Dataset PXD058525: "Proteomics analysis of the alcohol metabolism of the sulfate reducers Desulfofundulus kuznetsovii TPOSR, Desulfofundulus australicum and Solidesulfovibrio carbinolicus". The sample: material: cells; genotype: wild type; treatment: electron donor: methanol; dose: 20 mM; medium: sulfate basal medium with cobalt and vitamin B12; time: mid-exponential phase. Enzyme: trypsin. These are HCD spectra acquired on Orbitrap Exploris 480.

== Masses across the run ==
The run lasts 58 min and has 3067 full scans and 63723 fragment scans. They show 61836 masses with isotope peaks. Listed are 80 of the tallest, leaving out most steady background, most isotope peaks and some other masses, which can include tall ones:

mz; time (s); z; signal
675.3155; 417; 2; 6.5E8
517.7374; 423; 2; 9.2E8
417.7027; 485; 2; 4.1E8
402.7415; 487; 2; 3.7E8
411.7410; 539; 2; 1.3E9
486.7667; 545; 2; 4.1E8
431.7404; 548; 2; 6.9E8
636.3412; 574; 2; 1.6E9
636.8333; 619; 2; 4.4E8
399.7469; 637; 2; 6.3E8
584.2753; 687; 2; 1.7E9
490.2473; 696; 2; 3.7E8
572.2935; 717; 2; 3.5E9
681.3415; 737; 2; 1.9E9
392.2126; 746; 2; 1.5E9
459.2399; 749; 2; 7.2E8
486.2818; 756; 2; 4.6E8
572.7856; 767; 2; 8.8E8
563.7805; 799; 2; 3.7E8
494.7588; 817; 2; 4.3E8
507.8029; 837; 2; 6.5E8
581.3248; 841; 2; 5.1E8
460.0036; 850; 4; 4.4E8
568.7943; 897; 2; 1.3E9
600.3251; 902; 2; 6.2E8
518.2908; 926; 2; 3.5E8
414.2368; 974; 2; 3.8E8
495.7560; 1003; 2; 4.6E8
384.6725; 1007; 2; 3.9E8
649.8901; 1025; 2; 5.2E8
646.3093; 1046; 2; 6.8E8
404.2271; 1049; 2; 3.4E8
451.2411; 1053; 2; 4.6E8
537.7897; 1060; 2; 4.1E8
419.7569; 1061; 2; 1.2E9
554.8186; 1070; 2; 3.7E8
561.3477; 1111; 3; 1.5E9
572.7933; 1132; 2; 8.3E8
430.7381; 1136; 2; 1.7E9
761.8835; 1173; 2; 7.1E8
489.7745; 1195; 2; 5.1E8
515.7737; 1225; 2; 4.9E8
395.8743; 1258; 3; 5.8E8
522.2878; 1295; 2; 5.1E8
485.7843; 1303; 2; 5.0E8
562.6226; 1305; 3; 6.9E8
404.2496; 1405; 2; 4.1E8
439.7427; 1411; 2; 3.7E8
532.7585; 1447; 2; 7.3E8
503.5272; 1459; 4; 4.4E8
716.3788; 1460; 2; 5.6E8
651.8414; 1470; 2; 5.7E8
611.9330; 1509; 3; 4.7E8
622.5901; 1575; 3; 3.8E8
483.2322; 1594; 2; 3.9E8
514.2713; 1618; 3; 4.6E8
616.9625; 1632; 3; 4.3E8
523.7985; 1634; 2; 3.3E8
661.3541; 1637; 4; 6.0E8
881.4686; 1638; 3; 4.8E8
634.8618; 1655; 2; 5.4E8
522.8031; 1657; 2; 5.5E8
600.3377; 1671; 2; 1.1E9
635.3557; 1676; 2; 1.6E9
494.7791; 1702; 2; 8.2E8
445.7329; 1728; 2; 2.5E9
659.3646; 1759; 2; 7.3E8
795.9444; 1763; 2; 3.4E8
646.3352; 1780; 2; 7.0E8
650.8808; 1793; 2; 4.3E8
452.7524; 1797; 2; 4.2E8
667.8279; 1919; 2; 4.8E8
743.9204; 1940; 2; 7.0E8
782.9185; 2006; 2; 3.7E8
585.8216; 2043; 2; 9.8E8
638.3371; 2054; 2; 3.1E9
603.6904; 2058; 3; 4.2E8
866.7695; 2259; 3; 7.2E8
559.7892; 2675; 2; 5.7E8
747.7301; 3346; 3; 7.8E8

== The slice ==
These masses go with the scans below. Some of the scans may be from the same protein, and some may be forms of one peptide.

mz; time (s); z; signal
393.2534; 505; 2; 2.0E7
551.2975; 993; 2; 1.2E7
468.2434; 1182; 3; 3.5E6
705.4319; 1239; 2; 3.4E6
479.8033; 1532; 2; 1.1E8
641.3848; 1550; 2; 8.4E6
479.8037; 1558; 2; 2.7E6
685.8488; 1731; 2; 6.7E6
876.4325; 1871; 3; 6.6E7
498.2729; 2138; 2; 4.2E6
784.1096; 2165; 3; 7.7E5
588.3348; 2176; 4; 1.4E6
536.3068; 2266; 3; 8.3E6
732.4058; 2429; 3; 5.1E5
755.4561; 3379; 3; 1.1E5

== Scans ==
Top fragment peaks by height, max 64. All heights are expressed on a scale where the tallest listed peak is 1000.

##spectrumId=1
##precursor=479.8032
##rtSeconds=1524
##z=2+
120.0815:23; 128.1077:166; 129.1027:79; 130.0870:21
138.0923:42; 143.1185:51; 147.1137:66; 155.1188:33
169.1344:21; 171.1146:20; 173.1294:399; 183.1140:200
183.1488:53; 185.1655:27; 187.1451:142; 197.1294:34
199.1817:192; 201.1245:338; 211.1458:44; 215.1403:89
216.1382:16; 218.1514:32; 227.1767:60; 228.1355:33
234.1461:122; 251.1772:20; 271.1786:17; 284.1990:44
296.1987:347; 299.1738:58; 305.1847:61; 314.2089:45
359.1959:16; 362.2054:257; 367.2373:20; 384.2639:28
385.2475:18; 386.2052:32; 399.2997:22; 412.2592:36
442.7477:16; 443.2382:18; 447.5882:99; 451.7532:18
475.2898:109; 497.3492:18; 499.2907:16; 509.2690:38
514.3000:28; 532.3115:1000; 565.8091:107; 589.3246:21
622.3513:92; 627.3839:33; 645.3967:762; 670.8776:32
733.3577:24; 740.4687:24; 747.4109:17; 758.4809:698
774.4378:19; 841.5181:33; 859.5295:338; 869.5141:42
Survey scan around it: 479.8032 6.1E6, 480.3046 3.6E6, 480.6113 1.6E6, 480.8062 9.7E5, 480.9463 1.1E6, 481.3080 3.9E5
Annotated peaks: 147.11 y1 +K | 234.15 y2 +S | 532.31 y5 +QGL | 645.40 y6 +I | 758.48 y7 +L | 859.53 y8 +T | 201.12 b2 +VT | 314.21 b3 +L | 129.10 y1-H2O | 130.09 y1-NH3 | 216.14 y2-H2O | 514.30 y5-H2O | 627.38 y6-H2O | 740.47 y7-H2O | 841.52 y8-H2O | 183.11 b2-H2O | 296.20 b3-H2O | 173.13 a2 | 143.12 internal GL-CO | 171.11 internal GL | 187.15 internal TL-CO | 197.13 internal TL-H2O | 199.18 internal LI-CO | 215.14 internal TL | 227.18 internal LI | 299.17 internal IQG | 386.21 internal QGLS | 412.26 internal LIQG
Matches:
1) VTLIQGLSK - 0.95
Source protein: Ribosomal RNA small subunit methyltransferase E (SAMN02745218_00200, A0A1M4T179, Desulfofundulus australicus)

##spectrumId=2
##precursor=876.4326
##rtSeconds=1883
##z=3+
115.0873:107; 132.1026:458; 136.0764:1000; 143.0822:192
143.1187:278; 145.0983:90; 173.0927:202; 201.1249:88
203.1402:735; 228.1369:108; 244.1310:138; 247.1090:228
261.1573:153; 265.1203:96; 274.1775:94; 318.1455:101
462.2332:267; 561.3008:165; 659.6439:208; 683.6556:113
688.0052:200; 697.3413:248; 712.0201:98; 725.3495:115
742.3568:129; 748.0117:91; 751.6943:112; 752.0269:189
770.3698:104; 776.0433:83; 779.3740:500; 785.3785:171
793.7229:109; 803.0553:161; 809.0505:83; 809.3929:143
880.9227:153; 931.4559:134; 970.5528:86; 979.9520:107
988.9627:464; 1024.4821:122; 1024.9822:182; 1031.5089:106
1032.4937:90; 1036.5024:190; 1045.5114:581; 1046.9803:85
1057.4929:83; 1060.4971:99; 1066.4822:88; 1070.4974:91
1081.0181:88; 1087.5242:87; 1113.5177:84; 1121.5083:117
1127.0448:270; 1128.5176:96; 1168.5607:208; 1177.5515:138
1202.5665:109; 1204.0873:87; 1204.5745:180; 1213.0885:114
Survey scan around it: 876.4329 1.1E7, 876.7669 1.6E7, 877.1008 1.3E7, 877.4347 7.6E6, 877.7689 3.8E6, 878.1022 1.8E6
Annotated peaks: none made
Matches: none found

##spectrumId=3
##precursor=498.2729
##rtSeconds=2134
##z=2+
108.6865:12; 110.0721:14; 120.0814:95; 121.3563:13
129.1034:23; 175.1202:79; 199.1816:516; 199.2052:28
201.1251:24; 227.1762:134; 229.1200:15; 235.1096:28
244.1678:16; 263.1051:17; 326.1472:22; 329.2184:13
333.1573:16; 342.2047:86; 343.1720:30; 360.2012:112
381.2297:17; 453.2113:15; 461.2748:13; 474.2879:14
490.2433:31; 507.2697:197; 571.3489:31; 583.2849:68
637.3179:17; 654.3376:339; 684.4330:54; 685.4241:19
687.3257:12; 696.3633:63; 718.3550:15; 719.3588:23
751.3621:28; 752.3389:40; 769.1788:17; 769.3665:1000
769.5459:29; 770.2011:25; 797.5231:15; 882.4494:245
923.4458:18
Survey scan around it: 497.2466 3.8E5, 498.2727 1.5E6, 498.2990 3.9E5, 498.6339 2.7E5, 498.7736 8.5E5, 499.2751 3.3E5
Annotated peaks: 175.12 y1 +R | 360.20 y3 +GQ | 507.27 y4 +F | 654.34 y5 +F | 769.37 y6 +D | 882.45 y7 +L | 227.18 b2 +LL | 342.20 b3 +D | 343.17 y3-NH3 | 490.24 y4-NH3 | 637.32 y5-NH3 | 751.36 y6-H2O | 752.34 y6-NH3 | 199.18 a2 | 201.13 internal LD-CO | 229.12 internal LD | 235.11 internal DF-CO | 263.11 internal DF | 333.16 internal FGQ | 120.08 immonium F
Matches:
1) LLDFFGQR - 0.99
Source protein: Glycine--tRNA ligase beta subunit (glyS, A0A4P6HJZ1, Solidesulfovibrio carbinolicus)
Probable co-eluting peptide: KTVLELLLSDHPK/3 at m/z 498.30, with 244.17 y2 | 329.22 b3 | 571.35 b5 | 583.28 y5 | 684.43 b6

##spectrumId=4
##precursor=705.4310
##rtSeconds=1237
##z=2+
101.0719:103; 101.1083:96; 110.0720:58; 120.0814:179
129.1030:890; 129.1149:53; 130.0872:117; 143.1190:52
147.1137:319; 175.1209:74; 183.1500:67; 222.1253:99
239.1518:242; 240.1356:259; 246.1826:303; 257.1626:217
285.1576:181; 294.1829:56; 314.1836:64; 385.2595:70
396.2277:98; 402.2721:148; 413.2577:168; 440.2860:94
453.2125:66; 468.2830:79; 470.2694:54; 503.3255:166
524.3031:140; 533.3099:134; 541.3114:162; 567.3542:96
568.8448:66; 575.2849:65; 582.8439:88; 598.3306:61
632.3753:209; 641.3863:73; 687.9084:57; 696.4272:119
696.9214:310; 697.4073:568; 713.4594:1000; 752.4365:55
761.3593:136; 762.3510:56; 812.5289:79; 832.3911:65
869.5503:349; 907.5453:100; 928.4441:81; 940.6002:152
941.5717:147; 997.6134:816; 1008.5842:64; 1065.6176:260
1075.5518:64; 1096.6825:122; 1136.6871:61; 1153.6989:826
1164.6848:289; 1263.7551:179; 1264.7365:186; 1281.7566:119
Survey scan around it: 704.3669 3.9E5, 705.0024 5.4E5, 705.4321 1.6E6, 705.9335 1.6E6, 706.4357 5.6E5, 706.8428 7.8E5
Annotated peaks: 147.11 y1 +K | 246.18 y2 +V | 402.27 y4 +GV | 503.33 y5 +T | 713.46 y7 +PL | 812.53 y8 +V | 869.55 y9 +G | 940.60 y10 +A | 997.61 y11 +G | 1096.68 y12 +V | 1153.70 y13 +G | 1281.76 y14 +Q | 641.39 y14^2 | 257.16 b2 +KQ | 314.18 b3 +G | 413.26 b4 +V | 470.27 b5 +G | 541.31 b6 +A | 598.33 b7 +G | 697.41 b8 +V | 907.55 b10 +PL | 1008.58 b11 +T | 1065.62 b12 +G | 533.31 b12^2 | 1164.68 b13 +V | 582.84 b13^2 | 1263.76 b14 +V | 632.38 b14^2 | 129.10 y1-H2O | 130.09 y1-NH3 | 1136.69 y13-NH3 | 568.84 y13-NH3^2 | 1264.74 y14-NH3 | 239.15 b2-H2O | 240.14 b2-NH3 | 396.23 b4-NH3 | 524.30 b12-H2O^2 | 101.11 a1 | 385.26 a4 | 696.43 precursor-H2O^2 | 696.92 precursor-NH3^2 | 285.16 internal QGV | 468.28 internal PLTGV | 567.35 internal PLTGVV | 101.07 immonium Q
Matches:
1) KQGVGAGVPLTGVVK - 0.99
Source protein: Glycine--tRNA ligase beta subunit (glyS, A0A4P6HJZ1, Solidesulfovibrio carbinolicus)

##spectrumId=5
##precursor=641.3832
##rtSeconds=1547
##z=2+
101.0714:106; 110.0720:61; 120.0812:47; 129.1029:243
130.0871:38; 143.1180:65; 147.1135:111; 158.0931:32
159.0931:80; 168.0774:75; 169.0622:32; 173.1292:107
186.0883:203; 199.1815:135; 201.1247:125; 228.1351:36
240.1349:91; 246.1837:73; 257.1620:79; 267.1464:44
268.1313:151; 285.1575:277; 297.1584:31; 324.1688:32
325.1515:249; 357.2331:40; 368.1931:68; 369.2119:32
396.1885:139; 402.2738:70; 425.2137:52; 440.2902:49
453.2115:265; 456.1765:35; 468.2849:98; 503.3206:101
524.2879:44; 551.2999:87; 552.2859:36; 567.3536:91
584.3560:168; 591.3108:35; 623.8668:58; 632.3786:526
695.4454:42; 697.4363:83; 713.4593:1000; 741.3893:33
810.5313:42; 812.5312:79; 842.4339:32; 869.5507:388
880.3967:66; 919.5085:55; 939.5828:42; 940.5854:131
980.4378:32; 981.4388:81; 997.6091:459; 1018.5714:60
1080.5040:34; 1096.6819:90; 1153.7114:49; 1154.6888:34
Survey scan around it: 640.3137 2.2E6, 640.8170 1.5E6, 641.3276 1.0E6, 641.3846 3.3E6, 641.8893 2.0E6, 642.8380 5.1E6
Against scan 4, this peptide measures about 128.10 Da lighter. The peaks in common include that scan's y4, y5, y7, y8, y9, y10, y11 and y12. Moved by the same mass: scan 4's b3 to 186.09 (b2 here), b4 to 285.16 (b3 here).
Annotated peaks: 147.11 y1 +K | 246.18 y2 +V | 402.27 y4 +GV | 503.32 y5 +T | 713.46 y7 +PL | 357.23 y7^2 | 812.53 y8 +V | 869.55 y9 +G | 940.59 y10 +A | 997.61 y11 +G | 1096.68 y12 +V | 186.09 b2 +QG | 285.16 b3 +V | 129.10 y1-H2O | 130.09 y1-NH3 | 695.45 y7-H2O | 168.08 b2-H2O | 169.06 b2-NH3 | 267.15 b3-H2O | 268.13 b3-NH3 | 324.17 b4-H2O | 325.15 b4-NH3 | 396.19 b5-NH3 | 453.21 b6-NH3 | 551.30 b7-H2O | 552.29 b7-NH3 | 919.51 b11-H2O | 1018.57 b12-H2O | 101.07 a1 | 158.09 a2 | 257.16 a3 | 632.38 precursor-H2O^2 | 228.14 internal VGA | 468.28 internal PLTGV | 567.35 internal PLTGVV
Matches:
1) QGVGAGVPLTGVVK - 0.99
Source protein: Glycine--tRNA ligase beta subunit (glyS, A0A4P6HJZ1, Solidesulfovibrio carbinolicus)

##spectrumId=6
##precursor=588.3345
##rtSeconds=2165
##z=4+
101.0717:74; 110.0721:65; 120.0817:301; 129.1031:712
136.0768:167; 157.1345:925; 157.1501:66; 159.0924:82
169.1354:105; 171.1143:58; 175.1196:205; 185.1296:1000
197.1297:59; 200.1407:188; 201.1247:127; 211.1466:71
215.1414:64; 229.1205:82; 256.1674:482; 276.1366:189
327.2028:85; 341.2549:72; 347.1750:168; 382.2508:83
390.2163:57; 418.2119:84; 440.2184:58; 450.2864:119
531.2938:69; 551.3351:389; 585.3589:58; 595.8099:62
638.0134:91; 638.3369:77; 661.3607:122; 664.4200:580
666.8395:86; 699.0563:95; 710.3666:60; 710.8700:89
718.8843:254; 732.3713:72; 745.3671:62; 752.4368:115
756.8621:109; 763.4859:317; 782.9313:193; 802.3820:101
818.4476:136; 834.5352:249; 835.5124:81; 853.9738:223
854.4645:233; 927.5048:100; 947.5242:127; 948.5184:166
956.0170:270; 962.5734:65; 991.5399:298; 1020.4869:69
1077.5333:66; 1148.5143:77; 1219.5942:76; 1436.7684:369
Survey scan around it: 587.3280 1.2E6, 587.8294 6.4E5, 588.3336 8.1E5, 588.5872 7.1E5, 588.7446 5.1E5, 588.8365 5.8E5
Annotated peaks: 175.12 y1 +R | 450.29 y3 +FK | 551.34 y4 +T | 664.42 y5 +L | 763.49 y6 +V | 382.25 y6^2 | 834.54 y7 +A | 962.57 y8 +Q | 1436.77 y12 | 718.88 y12^2 | 782.93 y13^2 +K | 818.45 y14^2 +A | 853.97 y15^2 +A | 927.50 y16^2 +F | 956.02 y17^2 +G | 991.54 y18^2 +A | 661.36 y18^3 | 699.06 y19^3 +L | 185.13 b2 +LA | 256.17 b3 +A | 710.37 y12-NH3^2 | 157.13 a2 | 171.11 internal AV | 197.13 internal LT-H2O | 200.14 internal AK | 215.14 internal LT | 276.14 internal AGF | 327.20 internal AALA | 347.18 internal AGFA | 101.07 immonium Q | 120.08 immonium F | 710.87 y12-NH3^2 iso1
Matches:
1) LAALAGFAAKPDFDQAVLTFKR - 0.99
Source protein: Glycine--tRNA ligase beta subunit (glyS, A0A4P6HJZ1, Solidesulfovibrio carbinolicus)

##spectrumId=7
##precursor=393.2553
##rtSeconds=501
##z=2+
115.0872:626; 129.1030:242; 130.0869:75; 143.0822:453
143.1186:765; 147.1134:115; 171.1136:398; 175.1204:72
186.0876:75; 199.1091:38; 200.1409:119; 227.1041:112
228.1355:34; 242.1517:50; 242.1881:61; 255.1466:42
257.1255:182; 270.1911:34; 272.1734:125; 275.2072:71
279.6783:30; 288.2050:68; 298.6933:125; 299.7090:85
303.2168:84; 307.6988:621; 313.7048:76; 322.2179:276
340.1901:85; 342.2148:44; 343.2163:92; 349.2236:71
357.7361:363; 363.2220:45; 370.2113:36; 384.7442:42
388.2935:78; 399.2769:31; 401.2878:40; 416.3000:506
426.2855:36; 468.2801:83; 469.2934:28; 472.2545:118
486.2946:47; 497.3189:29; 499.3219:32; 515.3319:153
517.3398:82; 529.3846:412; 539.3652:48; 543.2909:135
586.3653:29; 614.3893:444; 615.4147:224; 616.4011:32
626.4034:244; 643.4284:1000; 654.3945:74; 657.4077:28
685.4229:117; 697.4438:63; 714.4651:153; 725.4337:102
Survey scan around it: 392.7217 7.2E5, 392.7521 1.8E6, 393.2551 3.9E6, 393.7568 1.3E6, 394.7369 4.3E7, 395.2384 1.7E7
Annotated peaks: 147.11 y1 +K | 303.22 y2 +R | 416.30 y3 +I | 529.38 y4 +I | 643.43 y5 +N | 322.22 y5^2 | 714.47 y6 +A | 357.74 y6^2 | 143.08 b2 +AA | 257.13 b3 +N | 370.21 b4 +I | 129.10 y1-H2O | 130.09 y1-NH3 | 399.28 y3-NH3 | 626.40 y5-NH3 | 313.70 y5-NH3^2 | 697.44 y6-NH3 | 349.22 y6-NH3^2 | 115.09 a2 | 342.21 a4 | 384.74 precursor-NH3^2 | 186.09 internal AN | 200.14 internal NI-CO | 228.14 internal NI | 497.32 internal NIIR
Matches:
1) AANIIRK - 0.99
Source protein: Glycine--tRNA ligase beta subunit (glyS, A0A4P6HJZ1, Solidesulfovibrio carbinolicus)

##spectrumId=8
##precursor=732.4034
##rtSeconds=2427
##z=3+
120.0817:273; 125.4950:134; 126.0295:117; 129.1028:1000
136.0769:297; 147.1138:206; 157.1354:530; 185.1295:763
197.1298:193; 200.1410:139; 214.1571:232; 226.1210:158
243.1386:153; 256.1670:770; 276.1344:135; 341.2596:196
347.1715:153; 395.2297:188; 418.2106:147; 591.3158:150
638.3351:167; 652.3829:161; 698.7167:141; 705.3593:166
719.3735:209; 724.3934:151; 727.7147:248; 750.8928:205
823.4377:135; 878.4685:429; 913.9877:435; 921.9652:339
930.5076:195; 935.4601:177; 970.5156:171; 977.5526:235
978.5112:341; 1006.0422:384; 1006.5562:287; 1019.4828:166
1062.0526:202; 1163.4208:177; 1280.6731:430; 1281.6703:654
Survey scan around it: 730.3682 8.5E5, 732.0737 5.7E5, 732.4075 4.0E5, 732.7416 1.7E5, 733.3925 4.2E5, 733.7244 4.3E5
Annotated peaks: 147.11 y1 +K | 395.23 y3 +TF | 705.36 y12^2 | 878.47 y16^2 | 913.99 y17^2 +A | 970.52 y18^2 +L | 1006.04 y19^2 +A | 185.13 b2 +LA | 256.17 b3 +A | 129.10 y1-H2O | 157.14 a2 | 276.13 internal AGF | 347.17 internal AGFA | 120.08 immonium F
Matches:
1) LAALAGFAAKPDFDQ[+0.9840]AVLTFK - 0.35
2) something unlisted - 0.65
Source protein: Glycine--tRNA ligase beta subunit (glyS, A0A4P6HJZ1, Solidesulfovibrio carbinolicus), if the peptide is right

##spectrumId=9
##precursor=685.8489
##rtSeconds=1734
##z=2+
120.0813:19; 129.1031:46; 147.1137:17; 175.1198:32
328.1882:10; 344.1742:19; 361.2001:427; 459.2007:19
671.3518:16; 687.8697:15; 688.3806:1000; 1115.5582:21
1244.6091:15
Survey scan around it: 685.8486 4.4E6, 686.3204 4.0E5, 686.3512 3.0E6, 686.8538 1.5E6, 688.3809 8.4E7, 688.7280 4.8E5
Annotated peaks: none made
Matches: no confident match

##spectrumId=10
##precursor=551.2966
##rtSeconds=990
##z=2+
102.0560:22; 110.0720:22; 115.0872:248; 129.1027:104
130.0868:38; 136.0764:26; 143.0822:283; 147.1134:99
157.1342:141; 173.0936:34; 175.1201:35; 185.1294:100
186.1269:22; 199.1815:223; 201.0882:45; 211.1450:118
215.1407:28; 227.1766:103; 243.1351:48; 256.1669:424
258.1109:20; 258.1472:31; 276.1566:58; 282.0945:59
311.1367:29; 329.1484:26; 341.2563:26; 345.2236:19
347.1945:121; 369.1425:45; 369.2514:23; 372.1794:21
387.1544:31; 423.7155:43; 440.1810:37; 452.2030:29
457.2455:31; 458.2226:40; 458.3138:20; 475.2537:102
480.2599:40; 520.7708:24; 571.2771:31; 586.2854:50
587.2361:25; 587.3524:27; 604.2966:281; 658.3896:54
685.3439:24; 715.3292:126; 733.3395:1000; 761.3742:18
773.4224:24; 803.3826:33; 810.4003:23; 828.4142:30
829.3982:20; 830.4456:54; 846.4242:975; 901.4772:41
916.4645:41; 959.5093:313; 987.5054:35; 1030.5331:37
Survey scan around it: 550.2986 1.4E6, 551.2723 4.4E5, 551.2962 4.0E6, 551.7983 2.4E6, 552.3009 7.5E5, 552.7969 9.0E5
Annotated peaks: 147.11 y1 +K | 276.16 y2 +E | 347.19 y3 +A | 475.25 y4 +Q | 604.30 y5 +E | 733.34 y6 +E | 846.42 y7 +L | 423.72 y7^2 | 959.51 y8 +L | 480.26 y8^2 | 143.08 b2 +AA | 256.17 b3 +L | 369.25 b4 +L | 129.10 y1-H2O | 130.09 y1-NH3 | 258.15 y2-H2O | 457.25 y4-H2O | 458.22 y4-NH3 | 586.29 y5-H2O | 715.33 y6-H2O | 828.41 y7-H2O | 829.40 y7-NH3 | 115.09 a2 | 341.26 a4 | 157.13 internal AL-CO | 185.13 internal AL | 199.18 internal LL-CO | 215.14 internal LE-CO | 227.18 internal LL | 243.14 internal LE | 258.11 internal EQ | 369.14 internal EEQ-H2O | 372.18 internal LEE | 387.15 internal EEQ | 102.06 immonium E
Matches:
1) AALLEEQAEK - 0.99
Source protein: Glycine--tRNA ligase beta subunit (glyS, A0A4P6HJZ1, Solidesulfovibrio carbinolicus)
Probable co-eluting peptide: EAAGDAELAVR/2 at m/z 551.28, with 175.12 y1 | 201.09 b2 | 329.15 b4 | 345.22 y3 | 458.31 y4 | 587.35 y5 | 658.39 y6 | 773.42 y7 | 830.45 y8 | 901.48 y9

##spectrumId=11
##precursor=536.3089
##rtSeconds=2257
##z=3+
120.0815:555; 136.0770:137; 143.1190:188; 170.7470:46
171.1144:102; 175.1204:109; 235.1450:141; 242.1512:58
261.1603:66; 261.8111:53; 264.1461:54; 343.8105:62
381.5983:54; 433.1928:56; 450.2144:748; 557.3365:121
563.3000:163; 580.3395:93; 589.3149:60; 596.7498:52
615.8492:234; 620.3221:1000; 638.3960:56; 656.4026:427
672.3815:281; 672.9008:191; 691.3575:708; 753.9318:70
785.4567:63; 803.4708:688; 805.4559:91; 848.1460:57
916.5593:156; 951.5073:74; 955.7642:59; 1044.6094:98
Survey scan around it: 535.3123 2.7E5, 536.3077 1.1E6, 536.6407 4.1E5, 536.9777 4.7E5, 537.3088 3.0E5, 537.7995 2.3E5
Annotated peaks: 175.12 y1 +R | 450.21 y4 +GSM | 563.30 y5 +L | 620.32 y6 +G | 691.36 y7 +A | 951.51 y9 +FL | 557.34 b5 | 656.40 b6 +V | 803.47 b7 +F | 916.56 b8 +L | 1044.61 b10 +AG | 433.19 y4-NH3 | 638.40 b6-H2O | 785.46 b7-H2O | 143.12 internal GL-CO | 171.11 internal GL | 242.15 internal LAG | 261.16 internal FL | 120.08 immonium F
Matches:
1) KLESVVFLAGLGSMR - 0.99
Source protein: Glycine--tRNA ligase beta subunit (glyS, A0A4P6HJZ1, Solidesulfovibrio carbinolicus)

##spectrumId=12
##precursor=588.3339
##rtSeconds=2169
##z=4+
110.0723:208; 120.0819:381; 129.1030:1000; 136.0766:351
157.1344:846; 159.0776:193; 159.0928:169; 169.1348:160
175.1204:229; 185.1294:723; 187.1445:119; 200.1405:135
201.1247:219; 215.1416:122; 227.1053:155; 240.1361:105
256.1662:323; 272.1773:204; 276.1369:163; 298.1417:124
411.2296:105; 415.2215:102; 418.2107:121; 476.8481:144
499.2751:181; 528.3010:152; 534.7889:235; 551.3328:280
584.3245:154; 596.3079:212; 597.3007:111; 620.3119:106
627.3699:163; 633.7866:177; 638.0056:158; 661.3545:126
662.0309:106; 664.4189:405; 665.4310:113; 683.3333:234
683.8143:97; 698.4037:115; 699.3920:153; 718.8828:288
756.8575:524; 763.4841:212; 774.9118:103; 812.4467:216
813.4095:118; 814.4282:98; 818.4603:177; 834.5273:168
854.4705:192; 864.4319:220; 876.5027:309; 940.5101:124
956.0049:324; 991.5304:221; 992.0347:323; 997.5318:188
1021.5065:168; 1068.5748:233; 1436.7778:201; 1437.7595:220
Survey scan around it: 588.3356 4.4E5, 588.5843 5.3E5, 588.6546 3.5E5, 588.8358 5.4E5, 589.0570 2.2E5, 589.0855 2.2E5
Same precursor as scan 6 and at about the same time. Recurring here: scan 6's y6, y7, y12, y12^2, y14^2, y17^2, y18^2 and y18^3.
Annotated peaks: 175.12 y1 +R | 551.33 y4 +TFK | 664.42 y5 +L | 763.48 y6 +V | 834.53 y7 +A | 1436.78 y12 | 718.88 y12^2 | 818.46 y14^2 +AK | 956.00 y17^2 +GFA | 991.53 y18^2 +A | 661.35 y18^3 | 185.13 b2 +LA | 256.17 b3 +A | 157.13 a2 | 276.14 internal AGF | 120.08 immonium F | 992.03 y18^2 iso1
Matches:
1) LAALAGFAAKPDFDQAVLTFKR - 0.99
Source protein: Glycine--tRNA ligase beta subunit (glyS, A0A4P6HJZ1, Solidesulfovibrio carbinolicus)

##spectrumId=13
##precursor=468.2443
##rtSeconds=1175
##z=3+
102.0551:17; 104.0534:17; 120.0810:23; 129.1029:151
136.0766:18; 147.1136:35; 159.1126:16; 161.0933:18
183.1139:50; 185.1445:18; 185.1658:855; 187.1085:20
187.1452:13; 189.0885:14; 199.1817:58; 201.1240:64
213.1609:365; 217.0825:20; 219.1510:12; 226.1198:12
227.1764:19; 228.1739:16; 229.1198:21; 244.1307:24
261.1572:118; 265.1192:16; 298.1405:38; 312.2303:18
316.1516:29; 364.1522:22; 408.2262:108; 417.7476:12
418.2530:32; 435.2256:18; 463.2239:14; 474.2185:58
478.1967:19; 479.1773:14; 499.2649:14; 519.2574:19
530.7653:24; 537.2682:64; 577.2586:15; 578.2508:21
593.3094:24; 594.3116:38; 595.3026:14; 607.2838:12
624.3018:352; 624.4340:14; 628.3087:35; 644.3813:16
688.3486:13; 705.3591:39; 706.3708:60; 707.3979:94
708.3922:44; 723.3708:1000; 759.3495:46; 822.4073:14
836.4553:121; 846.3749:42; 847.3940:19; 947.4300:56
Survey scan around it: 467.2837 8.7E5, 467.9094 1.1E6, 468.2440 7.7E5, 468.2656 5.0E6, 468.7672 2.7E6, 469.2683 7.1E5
Annotated peaks: 147.11 y1 +K | 499.26 y4 +SHQ | 628.31 y5 +E | 759.35 y6 +M | 846.37 y7 +S | 947.43 y8 +T | 474.22 y8^2 | 530.77 y9^2 +I | 229.12 b2 +EV | 129.10 y1-H2O | 102.06 a1 | 201.12 a2 | 104.05 immonium M
Matches:
1) EVLITSMESHQK at M+1 - 0.90
Source protein: Glycine--tRNA ligase beta subunit (glyS, A0A4P6HJZ1, Solidesulfovibrio carbinolicus)

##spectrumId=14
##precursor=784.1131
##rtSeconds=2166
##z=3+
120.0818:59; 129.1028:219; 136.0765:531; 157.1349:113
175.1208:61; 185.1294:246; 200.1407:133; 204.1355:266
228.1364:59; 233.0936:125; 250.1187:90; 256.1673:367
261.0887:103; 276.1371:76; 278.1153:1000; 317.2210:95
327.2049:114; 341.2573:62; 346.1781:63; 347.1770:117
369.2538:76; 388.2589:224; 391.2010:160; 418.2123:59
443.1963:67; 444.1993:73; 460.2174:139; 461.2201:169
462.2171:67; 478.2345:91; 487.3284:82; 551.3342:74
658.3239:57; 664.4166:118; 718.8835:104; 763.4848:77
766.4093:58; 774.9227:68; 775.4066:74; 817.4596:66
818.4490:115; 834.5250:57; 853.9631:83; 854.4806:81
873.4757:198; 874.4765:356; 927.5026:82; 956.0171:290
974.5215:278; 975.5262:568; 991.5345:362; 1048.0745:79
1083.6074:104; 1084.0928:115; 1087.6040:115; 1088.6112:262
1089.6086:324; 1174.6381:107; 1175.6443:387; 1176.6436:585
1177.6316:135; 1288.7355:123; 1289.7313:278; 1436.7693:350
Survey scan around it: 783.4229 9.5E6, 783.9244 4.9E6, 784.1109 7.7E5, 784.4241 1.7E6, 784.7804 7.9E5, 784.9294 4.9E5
The same neutral mass as scan 6, at another charge and at about the same time. The peaks in common include scan 6's y7, y12, y12^2, y14^2, y15^2, y16^2, y17^2 and y18^2.
Annotated peaks: 175.12 y1 +R | 551.33 y4 +TFK | 664.42 y5 +L | 763.48 y6 +V | 834.53 y7 +A | 1436.77 y12 | 718.88 y12^2 | 818.45 y14^2 +AK | 853.96 y15^2 +A | 927.50 y16^2 +F | 956.02 y17^2 +G | 991.53 y18^2 +A | 1048.07 y19^2 +L | 1083.61 y20^2 +A | 185.13 b2 +LA | 256.17 b3 +A | 369.25 b4 +L | 1088.61 b21^2 | 157.13 a2 | 341.26 a4 | 276.14 internal AGF | 327.20 internal AALA | 120.08 immonium F
Matches:
1) LAALAGFAAKPDFDQAVLTFKR - 0.90
Source protein: Glycine--tRNA ligase beta subunit (glyS, A0A4P6HJZ1, Solidesulfovibrio carbinolicus)
Probable co-eluting peptide: YNLSLTGDDVVALGK/2 at m/z 782.92, with 204.14 y2 | 278.12 b2 | 317.22 y3 | 388.26 y4 | 391.20 b3 | 478.23 b4 | 487.33 y5 | 873.48 y9 | 974.52 y10 | 1087.60 y11 | 1174.64 y12

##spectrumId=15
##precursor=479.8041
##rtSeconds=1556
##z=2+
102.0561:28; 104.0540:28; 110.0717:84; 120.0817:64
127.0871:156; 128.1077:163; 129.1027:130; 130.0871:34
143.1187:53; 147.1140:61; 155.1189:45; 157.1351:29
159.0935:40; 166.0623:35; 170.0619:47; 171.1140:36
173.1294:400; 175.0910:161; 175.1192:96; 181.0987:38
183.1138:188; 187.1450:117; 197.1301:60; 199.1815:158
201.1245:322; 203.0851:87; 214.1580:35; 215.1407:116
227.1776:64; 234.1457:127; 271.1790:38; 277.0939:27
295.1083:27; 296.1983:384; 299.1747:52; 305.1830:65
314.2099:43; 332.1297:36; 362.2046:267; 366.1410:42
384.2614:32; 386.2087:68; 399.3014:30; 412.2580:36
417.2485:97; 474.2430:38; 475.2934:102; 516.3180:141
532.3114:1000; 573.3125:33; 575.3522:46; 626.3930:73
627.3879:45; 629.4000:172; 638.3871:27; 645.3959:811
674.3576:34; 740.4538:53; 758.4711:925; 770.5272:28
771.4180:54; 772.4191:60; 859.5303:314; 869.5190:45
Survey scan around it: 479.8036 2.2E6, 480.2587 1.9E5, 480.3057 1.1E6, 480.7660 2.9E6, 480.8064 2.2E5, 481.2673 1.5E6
The same precursor as scan 1. The peaks in common include scan 1's b2, b3, y1, y2, y5, y6 and y8.
Annotated peaks: 147.11 y1 +K | 234.15 y2 +S | 532.31 y5 +QGL | 645.40 y6 +I | 859.53 y8 +TL | 201.12 b2 +VT | 314.21 b3 +L | 129.10 y1-H2O | 130.09 y1-NH3 | 627.39 y6-H2O | 183.11 b2-H2O | 296.20 b3-H2O | 173.13 a2 | 143.12 internal GL-CO | 171.11 internal GL | 187.15 internal TL-CO | 197.13 internal TL-H2O | 199.18 internal LI-CO | 215.14 internal TL | 227.18 internal LI | 299.17 internal IQG | 386.21 internal QGLS | 412.26 internal LIQG
Matches:
1) VTLIQGLSK - 0.95
Source protein: Ribosomal RNA small subunit methyltransferase E (SAMN02745218_00200, A0A1M4T179, Desulfofundulus australicus)

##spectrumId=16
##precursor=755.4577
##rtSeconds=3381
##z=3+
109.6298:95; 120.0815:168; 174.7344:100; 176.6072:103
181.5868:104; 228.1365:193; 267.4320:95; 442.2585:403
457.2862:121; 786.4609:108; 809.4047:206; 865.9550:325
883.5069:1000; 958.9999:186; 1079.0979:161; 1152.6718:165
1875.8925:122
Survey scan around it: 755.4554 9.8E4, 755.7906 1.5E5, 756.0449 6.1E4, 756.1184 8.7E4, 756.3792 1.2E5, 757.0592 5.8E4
Annotated peaks: 786.46 y7 | 883.51 y8 +P | 442.26 y8^2 | 1152.67 y11 +GLV | 228.14 b3 +GGL | 457.29 internal LPVF | 120.08 immonium F
Matches:
1) GGLLPVFLTTLGLVPGNVELVR - 0.60
2) something unlisted - 0.40
Source protein: Glycine--tRNA ligase beta subunit (glyS, A0A4P6HJZ1, Solidesulfovibrio carbinolicus), if the peptide is right

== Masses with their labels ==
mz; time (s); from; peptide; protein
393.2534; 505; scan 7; AANIIRK; glyS
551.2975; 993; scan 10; AALLEEQAEK; glyS
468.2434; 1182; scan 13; EVLITSMESHQK at M+1; glyS
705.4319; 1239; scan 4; KQGVGAGVPLTGVVK; glyS
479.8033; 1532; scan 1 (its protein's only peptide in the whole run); VTLIQGLSK; Ribosomal RNA small subunit methyltransferase E (A0A1M4T179) (rests on one peptide)
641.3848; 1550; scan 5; QGVGAGVPLTGVVK; glyS
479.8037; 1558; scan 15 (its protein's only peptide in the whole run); VTLIQGLSK; Ribosomal RNA small subunit methyltransferase E (A0A1M4T179) (rests on one peptide)
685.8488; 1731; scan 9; unassigned; -
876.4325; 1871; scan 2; unassigned; -
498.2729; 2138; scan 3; LLDFFGQR; glyS
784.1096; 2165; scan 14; LAALAGFAAKPDFDQAVLTFKR; glyS
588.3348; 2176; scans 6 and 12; LAALAGFAAKPDFDQAVLTFKR; glyS
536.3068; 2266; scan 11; KLESVVFLAGLGSMR; glyS
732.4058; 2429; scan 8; LAALAGFAAKPDFDQ[+0.9840]AVLTFK (only a guess); glyS, if the peptide is right
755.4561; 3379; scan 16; GGLLPVFLTTLGLVPGNVELVR (uncertain); glyS, if the peptide is right

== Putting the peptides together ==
- Scans 3, 4, 5, 6, 7, 10, 11, 12, 13 and 14: 8 peptides of Glycine--tRNA ligase beta subunit (glyS, A0A4P6HJZ1, Solidesulfovibrio carbinolicus). These scans cover residues 273-284, 346-360, 527-534 and 567-619 of its 697 residues. Scans 8 and 16 may belong here too.